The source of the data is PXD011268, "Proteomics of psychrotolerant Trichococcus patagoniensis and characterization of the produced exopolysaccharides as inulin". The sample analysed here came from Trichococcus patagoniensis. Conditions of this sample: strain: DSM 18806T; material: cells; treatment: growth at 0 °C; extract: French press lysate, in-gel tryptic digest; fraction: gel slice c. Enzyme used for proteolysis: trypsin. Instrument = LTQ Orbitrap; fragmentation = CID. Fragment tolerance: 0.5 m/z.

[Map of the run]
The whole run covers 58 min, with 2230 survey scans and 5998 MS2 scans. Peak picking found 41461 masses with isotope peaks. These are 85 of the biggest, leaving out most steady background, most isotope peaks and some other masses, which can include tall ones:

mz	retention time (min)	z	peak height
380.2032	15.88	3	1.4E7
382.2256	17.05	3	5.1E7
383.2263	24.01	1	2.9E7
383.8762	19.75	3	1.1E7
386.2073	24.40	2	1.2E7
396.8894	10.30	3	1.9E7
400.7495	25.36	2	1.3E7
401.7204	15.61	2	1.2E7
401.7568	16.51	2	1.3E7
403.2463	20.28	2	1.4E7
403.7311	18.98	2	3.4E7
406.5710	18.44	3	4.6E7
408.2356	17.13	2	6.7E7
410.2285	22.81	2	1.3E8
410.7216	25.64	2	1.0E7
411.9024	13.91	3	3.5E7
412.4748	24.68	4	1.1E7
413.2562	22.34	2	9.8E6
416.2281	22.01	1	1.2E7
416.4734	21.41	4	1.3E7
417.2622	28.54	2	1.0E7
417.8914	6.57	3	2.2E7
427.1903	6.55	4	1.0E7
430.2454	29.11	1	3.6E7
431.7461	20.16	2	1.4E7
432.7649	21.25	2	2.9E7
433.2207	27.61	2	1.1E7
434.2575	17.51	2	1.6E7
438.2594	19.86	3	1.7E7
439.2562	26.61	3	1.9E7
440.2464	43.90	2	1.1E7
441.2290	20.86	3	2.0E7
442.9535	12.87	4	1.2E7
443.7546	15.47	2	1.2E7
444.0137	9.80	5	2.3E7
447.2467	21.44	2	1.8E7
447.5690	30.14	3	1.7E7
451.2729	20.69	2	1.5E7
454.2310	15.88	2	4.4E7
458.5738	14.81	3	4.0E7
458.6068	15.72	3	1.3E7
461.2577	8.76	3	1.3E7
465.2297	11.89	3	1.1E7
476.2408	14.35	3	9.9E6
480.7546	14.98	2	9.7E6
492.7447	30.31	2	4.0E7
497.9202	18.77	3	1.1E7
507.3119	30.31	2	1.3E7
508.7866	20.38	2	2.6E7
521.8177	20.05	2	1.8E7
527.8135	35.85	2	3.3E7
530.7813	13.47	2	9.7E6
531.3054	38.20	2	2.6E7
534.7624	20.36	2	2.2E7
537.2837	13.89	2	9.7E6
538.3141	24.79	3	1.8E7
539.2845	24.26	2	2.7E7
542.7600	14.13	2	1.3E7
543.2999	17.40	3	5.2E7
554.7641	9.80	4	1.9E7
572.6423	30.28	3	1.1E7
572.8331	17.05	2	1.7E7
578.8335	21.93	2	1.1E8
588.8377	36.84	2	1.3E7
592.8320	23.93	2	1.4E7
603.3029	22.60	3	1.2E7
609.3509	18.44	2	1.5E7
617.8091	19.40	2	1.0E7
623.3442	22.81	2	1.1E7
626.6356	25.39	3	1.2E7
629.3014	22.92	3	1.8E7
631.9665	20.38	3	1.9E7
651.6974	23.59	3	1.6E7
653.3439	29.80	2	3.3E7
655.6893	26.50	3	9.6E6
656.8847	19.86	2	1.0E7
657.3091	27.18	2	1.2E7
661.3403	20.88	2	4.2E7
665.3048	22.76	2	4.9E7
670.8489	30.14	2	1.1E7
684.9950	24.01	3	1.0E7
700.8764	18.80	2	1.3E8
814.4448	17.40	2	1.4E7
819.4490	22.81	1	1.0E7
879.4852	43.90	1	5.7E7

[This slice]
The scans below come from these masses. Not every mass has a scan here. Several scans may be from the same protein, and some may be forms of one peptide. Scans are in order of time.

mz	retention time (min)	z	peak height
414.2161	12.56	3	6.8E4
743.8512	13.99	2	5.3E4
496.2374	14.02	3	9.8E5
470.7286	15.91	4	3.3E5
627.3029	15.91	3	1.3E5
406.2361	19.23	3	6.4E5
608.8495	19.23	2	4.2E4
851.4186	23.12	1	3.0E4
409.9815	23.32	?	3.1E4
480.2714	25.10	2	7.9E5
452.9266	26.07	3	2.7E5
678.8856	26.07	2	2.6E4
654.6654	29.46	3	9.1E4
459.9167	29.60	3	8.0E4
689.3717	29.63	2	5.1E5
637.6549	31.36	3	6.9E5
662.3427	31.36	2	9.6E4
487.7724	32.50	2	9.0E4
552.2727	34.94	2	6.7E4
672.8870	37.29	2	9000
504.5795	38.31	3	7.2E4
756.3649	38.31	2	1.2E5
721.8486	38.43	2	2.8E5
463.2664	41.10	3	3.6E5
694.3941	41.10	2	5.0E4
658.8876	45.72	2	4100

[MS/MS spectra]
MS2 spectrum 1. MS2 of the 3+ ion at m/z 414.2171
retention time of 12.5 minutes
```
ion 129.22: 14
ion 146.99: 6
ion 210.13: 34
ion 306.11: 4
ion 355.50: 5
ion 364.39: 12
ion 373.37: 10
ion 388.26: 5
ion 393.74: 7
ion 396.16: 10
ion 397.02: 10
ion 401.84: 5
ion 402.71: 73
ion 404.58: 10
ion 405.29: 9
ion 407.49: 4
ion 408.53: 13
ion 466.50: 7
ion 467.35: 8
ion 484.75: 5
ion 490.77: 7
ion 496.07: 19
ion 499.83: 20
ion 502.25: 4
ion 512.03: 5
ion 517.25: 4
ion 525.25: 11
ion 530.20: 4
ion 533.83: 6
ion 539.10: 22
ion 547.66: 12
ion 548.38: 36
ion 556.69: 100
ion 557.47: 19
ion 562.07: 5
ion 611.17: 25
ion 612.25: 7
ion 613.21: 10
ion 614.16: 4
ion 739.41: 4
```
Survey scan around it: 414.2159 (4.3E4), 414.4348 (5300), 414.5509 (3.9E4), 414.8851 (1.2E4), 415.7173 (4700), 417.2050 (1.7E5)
Annotation: 556.69 y9²⁺ | 611.17 y4 | 539.10 b9-H2O²⁺ or b9-NH3²⁺ | 499.83 y8²⁺ | 496.07 y3 | 129.22 y1-H2O | 408.53 prec-H2O³⁺ | 364.39 b7-H2O²⁺ | 547.66 b9²⁺ or y9-H2O²⁺ | 373.37 b7²⁺ | 612.25 y4 13C | 490.77 y8-H2O²⁺ | 466.50 b8²⁺ | 146.99 y1 | 306.11 y4²⁺ | 739.41 y5 | 502.25 b5
Proposed peptide: KNGTTKDWYK, 0.99

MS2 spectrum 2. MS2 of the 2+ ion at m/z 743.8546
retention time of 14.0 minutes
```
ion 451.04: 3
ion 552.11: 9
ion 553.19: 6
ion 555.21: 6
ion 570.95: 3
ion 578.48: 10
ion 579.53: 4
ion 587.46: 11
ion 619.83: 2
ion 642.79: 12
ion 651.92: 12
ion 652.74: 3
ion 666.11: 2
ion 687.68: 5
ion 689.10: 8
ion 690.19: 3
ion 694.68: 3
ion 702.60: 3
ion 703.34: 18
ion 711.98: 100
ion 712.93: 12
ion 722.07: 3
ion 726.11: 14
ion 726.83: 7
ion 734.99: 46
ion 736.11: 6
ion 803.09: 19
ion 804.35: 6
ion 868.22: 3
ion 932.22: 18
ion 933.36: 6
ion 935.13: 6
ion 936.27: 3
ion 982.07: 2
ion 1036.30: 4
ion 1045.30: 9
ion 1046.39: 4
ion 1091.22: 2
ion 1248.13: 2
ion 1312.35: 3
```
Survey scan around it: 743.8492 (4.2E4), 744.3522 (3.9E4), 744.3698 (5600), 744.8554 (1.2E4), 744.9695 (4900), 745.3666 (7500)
Annotation: 734.99 prec-H2O²⁺ | 803.09 y6 | 932.22 y7 | 642.79 y10-H2O²⁺ | 651.92 y10²⁺ | 587.46 y9²⁺ | 1045.30 y8 | 552.11 y4 | 689.10 y5 | 555.21 b5 | 933.36 y7 13C | 1036.30 b9 | 1046.39 y8 13C | 451.04 y3 | 1312.35 b11 | 690.19 y5 13C | 666.11 b6-H2O
Proposed peptide: LAEQLENHTM(ox)ER, 0.99

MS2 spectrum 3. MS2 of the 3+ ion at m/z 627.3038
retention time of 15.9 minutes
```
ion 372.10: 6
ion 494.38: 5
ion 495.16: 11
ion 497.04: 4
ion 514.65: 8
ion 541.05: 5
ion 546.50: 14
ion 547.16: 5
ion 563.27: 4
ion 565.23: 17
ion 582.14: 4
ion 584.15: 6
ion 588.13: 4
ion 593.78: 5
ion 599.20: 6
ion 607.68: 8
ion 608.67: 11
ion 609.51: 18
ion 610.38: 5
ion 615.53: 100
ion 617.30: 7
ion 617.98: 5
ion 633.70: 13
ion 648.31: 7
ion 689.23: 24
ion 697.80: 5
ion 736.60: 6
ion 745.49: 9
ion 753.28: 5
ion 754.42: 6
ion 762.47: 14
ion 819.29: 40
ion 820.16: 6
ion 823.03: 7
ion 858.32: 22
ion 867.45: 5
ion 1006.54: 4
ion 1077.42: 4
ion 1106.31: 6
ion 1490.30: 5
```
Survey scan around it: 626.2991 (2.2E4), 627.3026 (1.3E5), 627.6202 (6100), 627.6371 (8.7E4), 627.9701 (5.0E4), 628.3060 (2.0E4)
Annotation: 819.29 y14²⁺ | 858.32 b15-H2O²⁺ | 565.23 y10²⁺ | 546.50 y14³⁺ | 762.47 y13²⁺ | 633.70 y11²⁺ | 607.68 b10-H2O²⁺ | 514.65 y9²⁺ | 823.03 b14-H2O²⁺ | 648.31 y6 | 372.10 y4 | 697.80 y12²⁺ | 1077.42 b9-H2O
Proposed peptide: EINEQHTNEHYLPGAK, 0.99

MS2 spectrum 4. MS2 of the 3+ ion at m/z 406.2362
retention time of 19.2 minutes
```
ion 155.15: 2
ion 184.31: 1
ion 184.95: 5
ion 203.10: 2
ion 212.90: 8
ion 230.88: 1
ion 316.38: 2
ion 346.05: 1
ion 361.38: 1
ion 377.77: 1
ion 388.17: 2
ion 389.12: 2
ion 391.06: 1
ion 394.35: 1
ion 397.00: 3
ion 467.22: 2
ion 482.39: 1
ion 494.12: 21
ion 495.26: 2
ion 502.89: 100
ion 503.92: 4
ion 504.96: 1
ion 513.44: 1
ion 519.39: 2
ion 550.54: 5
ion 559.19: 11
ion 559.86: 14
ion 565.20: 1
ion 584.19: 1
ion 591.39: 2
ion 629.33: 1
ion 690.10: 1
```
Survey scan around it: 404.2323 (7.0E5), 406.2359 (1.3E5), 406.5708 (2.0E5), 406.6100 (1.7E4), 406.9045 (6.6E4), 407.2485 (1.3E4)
Annotation: 502.89 y9²⁺ | 494.12 y9-NH3²⁺ or y9-H2O²⁺ | 559.19 y10²⁺ | 212.90 b2 | 184.95 a2
Proposed peptide: VLADKVSLSER, 0.99

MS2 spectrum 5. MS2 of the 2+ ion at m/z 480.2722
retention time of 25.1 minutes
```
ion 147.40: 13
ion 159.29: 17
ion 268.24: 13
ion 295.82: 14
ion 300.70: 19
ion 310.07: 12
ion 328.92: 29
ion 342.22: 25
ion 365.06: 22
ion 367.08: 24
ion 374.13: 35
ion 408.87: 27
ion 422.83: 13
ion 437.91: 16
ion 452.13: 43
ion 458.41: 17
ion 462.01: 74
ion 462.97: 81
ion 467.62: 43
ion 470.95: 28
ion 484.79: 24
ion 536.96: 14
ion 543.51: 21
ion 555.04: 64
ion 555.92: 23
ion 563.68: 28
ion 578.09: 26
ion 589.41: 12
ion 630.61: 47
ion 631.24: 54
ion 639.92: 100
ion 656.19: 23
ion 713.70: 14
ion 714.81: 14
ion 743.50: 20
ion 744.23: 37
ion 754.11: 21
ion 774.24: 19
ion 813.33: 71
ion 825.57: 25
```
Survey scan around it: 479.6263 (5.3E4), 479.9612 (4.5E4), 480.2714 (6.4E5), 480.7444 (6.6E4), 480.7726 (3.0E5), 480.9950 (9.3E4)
Annotation: no assignments
Proposed peptide: none found

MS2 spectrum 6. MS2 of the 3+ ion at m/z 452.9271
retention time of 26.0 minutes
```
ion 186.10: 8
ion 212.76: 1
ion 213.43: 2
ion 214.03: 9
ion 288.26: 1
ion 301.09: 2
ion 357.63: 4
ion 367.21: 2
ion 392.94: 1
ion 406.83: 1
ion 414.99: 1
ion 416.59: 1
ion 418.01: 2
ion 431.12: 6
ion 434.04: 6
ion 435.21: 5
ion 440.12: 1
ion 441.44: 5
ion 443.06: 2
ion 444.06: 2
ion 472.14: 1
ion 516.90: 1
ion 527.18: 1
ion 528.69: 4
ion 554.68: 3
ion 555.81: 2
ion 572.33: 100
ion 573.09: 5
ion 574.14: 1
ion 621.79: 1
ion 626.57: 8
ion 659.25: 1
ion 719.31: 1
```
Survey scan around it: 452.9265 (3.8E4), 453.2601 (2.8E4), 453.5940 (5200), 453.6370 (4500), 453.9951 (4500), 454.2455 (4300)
Annotation: 572.33 y10²⁺ | 214.03 b2 | 186.10 a2 | 528.69 y9²⁺ | 357.63 y6²⁺ | 443.06 b8²⁺
Proposed peptide: NVSINDIKLANR, 0.99

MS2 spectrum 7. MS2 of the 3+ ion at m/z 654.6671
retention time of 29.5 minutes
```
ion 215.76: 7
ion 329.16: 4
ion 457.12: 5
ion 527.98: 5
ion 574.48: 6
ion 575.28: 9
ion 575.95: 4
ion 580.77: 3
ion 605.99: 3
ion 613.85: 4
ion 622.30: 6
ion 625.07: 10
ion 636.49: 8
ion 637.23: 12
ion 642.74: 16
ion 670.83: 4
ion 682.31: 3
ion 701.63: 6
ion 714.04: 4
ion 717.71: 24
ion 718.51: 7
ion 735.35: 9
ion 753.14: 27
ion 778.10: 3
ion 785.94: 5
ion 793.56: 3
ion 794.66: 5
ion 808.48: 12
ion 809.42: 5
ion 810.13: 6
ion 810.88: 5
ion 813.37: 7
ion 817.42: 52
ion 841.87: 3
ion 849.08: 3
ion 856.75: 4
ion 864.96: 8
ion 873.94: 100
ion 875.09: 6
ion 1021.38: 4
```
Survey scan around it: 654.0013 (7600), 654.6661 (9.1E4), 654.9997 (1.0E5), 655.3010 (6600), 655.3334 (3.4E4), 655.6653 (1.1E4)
Annotation: 873.94 y15²⁺ | 817.42 y14²⁺ | 753.14 y13²⁺ | 717.71 y12²⁺ | 808.48 y14-H2O²⁺ | 625.07 y11²⁺ | 575.28 y10²⁺ | 735.35 y6 | 864.96 y15-H2O²⁺ | 813.37 b7 | 622.30 y5 | 1021.38 y9 | 670.83 b12²⁺ | 329.16 b3
Proposed peptide: SQIQAWVKDGNLM(ox)VNDK, 0.99

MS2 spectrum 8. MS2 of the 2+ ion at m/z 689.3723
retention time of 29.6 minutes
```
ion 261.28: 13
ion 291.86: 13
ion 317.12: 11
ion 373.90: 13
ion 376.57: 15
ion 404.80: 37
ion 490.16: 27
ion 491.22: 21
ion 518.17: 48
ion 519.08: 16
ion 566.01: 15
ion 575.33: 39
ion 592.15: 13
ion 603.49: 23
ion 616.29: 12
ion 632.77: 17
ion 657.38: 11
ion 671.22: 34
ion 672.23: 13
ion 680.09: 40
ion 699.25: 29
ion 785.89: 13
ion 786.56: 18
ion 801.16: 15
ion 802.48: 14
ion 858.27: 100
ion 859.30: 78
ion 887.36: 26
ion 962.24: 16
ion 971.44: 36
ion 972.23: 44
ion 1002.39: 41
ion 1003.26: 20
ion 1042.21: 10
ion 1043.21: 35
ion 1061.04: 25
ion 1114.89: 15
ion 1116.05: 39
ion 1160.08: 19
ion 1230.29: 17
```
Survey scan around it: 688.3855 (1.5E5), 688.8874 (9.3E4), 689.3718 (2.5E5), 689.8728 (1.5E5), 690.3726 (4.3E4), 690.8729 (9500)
Annotation: 1002.39 y10 | 680.09 prec-H2O²⁺ | 575.33 y11²⁺ | 699.25 y7 | 887.36 y9 | 1003.26 y10 13C | 786.56 y8 | 632.77 y12²⁺ | 962.24 b9 | 592.15 b5 | 317.12 y3
Proposed peptide: IDM(ox)DTSGLLVVAK, 0.99

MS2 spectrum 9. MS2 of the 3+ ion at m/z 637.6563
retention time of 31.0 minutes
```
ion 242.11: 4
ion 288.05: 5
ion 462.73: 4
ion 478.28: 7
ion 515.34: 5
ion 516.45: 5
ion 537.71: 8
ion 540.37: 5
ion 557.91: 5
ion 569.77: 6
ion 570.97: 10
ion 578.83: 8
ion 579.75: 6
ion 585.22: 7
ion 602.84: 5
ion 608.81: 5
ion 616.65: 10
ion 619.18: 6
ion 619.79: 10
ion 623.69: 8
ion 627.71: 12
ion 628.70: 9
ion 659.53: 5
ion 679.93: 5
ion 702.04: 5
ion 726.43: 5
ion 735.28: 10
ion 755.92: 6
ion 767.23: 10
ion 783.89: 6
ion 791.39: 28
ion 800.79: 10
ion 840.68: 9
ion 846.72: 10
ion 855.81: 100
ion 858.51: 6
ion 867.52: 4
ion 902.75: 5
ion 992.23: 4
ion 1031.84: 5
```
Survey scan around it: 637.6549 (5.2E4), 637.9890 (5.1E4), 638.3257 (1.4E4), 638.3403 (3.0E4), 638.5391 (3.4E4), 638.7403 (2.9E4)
Annotation: no assignments
Proposed peptide: none found

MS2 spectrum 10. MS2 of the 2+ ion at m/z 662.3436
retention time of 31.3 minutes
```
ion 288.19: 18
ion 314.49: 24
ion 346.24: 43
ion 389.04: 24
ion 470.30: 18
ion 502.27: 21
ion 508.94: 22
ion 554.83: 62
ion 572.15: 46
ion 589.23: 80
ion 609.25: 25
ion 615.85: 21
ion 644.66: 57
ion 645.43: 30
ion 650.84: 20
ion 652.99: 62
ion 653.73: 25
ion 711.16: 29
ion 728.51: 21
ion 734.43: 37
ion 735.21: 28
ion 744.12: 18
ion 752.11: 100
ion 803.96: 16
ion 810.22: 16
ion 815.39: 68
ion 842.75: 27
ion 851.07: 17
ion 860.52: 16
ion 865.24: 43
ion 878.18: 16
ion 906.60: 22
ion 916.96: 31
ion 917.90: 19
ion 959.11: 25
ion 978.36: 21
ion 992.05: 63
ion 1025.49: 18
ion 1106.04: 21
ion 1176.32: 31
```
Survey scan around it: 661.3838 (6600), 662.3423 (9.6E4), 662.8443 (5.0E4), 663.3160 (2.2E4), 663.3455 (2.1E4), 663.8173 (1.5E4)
Annotation: 752.11 y7 | 589.23 y6 | 652.99 prec-H2O²⁺ | 572.15 b5 | 346.24 b3 | 865.24 y8 | 389.04 y4 | 502.27 y5 | 978.36 y9
Proposed peptide: ANC(cam)LLYSIGNAK, 0.99

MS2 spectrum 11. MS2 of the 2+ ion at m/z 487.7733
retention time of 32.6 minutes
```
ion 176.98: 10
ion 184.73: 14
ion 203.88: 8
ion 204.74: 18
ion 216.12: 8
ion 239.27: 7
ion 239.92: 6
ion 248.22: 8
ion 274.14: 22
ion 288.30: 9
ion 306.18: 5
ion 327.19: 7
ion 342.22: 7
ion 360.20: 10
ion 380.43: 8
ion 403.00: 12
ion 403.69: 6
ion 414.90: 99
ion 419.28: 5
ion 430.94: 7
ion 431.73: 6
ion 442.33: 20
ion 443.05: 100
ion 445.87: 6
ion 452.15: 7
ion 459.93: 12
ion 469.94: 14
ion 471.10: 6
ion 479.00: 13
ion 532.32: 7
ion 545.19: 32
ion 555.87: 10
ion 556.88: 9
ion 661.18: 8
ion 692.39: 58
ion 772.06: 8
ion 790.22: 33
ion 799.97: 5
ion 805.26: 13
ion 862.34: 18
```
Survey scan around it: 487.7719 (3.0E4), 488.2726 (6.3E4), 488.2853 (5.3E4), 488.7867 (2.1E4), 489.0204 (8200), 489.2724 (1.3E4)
Annotation: 443.05 b4 | 790.22 y6 | 184.73 b2 | 661.18 y5 | 452.15 y7²⁺ | 532.32 y4 | 419.28 y3
Proposed peptide: AIEELMLR, 0.99

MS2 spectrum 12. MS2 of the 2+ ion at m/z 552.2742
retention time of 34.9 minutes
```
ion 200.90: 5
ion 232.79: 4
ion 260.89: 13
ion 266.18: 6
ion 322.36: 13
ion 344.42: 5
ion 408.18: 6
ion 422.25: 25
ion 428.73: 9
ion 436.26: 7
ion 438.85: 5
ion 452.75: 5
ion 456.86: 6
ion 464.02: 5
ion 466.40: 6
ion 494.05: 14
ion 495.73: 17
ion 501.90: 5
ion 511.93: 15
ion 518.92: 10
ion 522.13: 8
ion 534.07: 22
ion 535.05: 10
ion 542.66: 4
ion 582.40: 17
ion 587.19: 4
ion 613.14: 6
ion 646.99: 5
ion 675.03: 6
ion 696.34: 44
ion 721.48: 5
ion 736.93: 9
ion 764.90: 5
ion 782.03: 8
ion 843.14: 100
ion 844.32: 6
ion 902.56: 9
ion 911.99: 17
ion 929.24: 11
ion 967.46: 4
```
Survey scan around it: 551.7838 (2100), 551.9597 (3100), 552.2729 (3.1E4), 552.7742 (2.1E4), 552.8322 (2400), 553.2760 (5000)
Annotation: 843.14 y6 | 696.34 y5 | 422.25 y6²⁺ | 495.73 y7²⁺ | 582.40 y4 | 494.05 a4 | 260.89 b2 | 322.36 y2 | 929.24 b7 | 522.13 b4 | 844.32 y6 13C | 408.18 b3
Proposed peptide: LFM(ox)NPYFR, 0.99

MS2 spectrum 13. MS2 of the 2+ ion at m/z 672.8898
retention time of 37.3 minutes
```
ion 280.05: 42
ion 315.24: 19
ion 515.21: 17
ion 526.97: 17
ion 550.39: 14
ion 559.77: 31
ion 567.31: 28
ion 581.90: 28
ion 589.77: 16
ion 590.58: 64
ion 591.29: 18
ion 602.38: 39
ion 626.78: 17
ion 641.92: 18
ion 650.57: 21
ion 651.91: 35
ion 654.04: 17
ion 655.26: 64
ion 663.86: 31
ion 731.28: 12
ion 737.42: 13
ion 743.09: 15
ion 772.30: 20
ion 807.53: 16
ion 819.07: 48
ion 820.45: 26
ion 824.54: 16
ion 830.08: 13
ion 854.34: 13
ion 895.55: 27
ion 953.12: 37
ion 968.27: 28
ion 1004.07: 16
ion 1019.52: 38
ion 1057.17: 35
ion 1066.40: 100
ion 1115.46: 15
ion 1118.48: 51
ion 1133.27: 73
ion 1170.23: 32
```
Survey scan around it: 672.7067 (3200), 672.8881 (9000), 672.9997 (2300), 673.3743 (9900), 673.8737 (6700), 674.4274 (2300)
Annotation: 1118.48 y10 | 602.38 y5 | 1019.52 y9 | 559.77 y10²⁺ | 663.86 prec-H2O²⁺ | 772.30 y7 | 515.21 y4 | 743.09 b7 | 830.08 b8
Proposed peptide: IIVSC(cam)VASNILR, 0.99

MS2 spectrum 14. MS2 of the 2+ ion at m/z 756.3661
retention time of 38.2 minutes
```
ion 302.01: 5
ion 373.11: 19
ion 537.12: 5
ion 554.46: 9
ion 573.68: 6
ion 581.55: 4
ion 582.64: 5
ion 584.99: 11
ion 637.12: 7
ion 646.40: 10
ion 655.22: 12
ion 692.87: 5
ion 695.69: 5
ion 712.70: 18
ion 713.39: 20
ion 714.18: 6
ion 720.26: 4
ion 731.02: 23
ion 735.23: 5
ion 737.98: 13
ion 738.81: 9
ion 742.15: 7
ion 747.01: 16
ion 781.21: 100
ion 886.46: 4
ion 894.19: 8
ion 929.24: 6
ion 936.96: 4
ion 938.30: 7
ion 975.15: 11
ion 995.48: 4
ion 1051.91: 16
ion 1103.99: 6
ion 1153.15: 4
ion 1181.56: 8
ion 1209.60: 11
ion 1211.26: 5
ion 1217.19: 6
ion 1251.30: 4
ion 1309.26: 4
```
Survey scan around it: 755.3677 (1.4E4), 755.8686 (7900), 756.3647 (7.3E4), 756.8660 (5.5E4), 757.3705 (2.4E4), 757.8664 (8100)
Annotation: 781.21 y6 | 731.02 b7 | 373.11 y3-NH3 | 747.01 prec-H2O²⁺ | 655.22 y11²⁺ | 975.15 b9 | 894.19 y7 | 537.12 y4 | 1309.26 y11 | 1251.30 b11 | 995.48 y8
Proposed peptide: AMQEGTIPFFENK, 0.99

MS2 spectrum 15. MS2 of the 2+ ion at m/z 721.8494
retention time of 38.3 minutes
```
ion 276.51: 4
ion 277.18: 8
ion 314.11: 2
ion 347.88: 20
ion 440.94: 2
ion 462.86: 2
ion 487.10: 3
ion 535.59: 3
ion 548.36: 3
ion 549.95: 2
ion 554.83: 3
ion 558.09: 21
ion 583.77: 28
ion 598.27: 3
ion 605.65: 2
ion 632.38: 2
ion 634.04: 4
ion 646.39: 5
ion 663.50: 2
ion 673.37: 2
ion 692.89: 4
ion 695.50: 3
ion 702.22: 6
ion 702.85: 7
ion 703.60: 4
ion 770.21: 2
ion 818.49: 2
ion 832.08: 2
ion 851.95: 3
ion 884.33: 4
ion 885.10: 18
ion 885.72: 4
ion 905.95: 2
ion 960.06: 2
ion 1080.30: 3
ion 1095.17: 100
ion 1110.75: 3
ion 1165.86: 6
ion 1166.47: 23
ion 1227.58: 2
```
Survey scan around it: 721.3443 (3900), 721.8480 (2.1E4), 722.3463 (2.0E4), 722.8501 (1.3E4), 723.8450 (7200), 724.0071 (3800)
Annotation: 1095.17 y9 | 583.77 y10²⁺ | 1166.47 y10 | 558.09 b5 | 347.88 b3 | 885.10 y7 | 277.18 b2 | 548.36 y9²⁺ | 1080.30 b9 | 673.37 y5
Proposed peptide: FEAPLPDFYSEK, 0.99

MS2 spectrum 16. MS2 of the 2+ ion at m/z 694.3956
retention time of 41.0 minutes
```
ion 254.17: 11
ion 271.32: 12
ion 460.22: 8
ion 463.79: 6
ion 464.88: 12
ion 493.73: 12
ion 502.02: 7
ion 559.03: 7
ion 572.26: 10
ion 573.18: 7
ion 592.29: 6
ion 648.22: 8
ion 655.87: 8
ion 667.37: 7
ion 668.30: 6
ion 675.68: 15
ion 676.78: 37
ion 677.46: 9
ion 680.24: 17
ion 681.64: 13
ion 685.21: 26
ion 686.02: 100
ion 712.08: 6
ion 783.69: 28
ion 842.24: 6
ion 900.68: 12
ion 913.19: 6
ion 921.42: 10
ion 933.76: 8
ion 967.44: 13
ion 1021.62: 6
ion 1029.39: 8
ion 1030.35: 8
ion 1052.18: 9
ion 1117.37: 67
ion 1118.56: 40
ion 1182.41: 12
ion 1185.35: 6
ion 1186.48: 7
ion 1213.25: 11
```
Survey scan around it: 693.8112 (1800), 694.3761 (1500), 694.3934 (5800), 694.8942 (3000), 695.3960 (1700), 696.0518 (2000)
Annotation: 676.78 y6 | 271.32 b2 | 254.17 b2-NH3 | 572.26 b11²⁺ | 933.76 y9 | 502.02 y10-H2O²⁺
Proposed peptide: NRPSSGLFGLLAR, 0.99

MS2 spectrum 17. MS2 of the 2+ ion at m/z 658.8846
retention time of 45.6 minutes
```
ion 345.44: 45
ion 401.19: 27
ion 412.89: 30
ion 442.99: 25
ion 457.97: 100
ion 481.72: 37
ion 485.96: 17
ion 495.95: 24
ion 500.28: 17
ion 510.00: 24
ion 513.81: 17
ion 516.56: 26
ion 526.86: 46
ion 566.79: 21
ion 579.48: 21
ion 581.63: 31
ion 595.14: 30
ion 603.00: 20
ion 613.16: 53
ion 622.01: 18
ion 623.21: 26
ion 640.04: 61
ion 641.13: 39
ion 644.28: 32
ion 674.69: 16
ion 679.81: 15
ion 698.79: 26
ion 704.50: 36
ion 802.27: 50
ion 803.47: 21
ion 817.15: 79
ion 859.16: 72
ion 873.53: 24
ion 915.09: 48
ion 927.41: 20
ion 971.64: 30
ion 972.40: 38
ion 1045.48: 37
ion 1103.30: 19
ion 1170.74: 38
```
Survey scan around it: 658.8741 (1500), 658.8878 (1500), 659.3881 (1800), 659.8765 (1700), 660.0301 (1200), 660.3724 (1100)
Annotation: 457.97 y4 | 817.15 y7 | 859.16 b8 | 613.16 b6 | 972.40 b9 | 704.50 y6 | 595.14 b6-H2O | 500.28 b5
Proposed peptide: EADALLFVLPTK, 0.85

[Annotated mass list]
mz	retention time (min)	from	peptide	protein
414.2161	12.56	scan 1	KNGTTKDWYK	Uncharacterized protein (A0A2T5IQE3)
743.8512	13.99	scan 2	LAEQLENHTM(ox)ER	Pseudouridine synthase (A0A2T5IL43)
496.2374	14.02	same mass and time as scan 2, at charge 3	LAEQLENHTM(ox)ER	Pseudouridine synthase (A0A2T5IL43)
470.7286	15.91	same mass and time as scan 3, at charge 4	EINEQHTNEHYLPGAK	gpsA
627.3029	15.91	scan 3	EINEQHTNEHYLPGAK	gpsA
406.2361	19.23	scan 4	VLADKVSLSER	Central glycolytic genes regulator (A0A2T5IN62)
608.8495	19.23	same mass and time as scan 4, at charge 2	VLADKVSLSER	Central glycolytic genes regulator (A0A2T5IN62)
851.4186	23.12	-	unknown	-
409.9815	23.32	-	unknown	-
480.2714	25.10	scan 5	unknown	-
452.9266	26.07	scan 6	NVSINDIKLANR	Homoserine dehydrogenase (A0A2T5IR10)
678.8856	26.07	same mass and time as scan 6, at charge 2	NVSINDIKLANR	Homoserine dehydrogenase (A0A2T5IR10)
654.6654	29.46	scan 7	SQIQAWVKDGNLM(ox)VNDK	Pseudouridine synthase (A0A2T5IL43)
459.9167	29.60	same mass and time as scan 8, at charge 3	IDM(ox)DTSGLLVVAK	Pseudouridine synthase (A0A2T5IL43)
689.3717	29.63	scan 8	IDM(ox)DTSGLLVVAK	Pseudouridine synthase (A0A2T5IL43)
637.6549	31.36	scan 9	unknown	-
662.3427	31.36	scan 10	ANC(cam)LLYSIGNAK	Central glycolytic genes regulator (A0A2T5IN62)
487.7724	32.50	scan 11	AIEELMLR	gpsA
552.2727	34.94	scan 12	LFM(ox)NPYFR	gpsA
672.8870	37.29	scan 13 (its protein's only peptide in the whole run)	IIVSC(cam)VASNILR	rnj (rests on one peptide)
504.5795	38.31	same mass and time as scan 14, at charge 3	AMQEGTIPFFENK	Uncharacterized protein (A0A2T5IQE3)
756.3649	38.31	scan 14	AMQEGTIPFFENK	Uncharacterized protein (A0A2T5IQE3)
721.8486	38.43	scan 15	FEAPLPDFYSEK	Pseudouridine synthase (A0A2T5IL43)
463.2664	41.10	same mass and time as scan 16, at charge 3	NRPSSGLFGLLAR	mreB
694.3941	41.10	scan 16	NRPSSGLFGLLAR	mreB
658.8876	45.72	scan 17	EADALLFVLPTK	gpsA

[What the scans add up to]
- Scans 1 and 14: 2 peptides of Uncharacterized protein (C8U37_102147, A0A2T5IQE3). These scans cover residues 167-179 and 328-337 of its 355 residues.
- Scans 2, 7, 8 and 15: 4 peptides of Pseudouridine synthase (C8U37_10890, A0A2T5IL43). These scans cover residues 30-46, 136-148, 156-167 and 283-294 of its 301 residues.
- Scans 3, 11, 12 and 17: 4 peptides of Glycerol-3-phosphate dehydrogenase [NAD(P)+] (gpsA, A0A2T5IME9). These scans cover residues 40-55, 72-83, 171-178 and 323-330 of its 348 residues.
- Scans 4 and 10: 2 peptides of Central glycolytic genes regulator (C8U37_105160, A0A2T5IN62). These scans cover residues 39-49 and 236-247 of its 345 residues.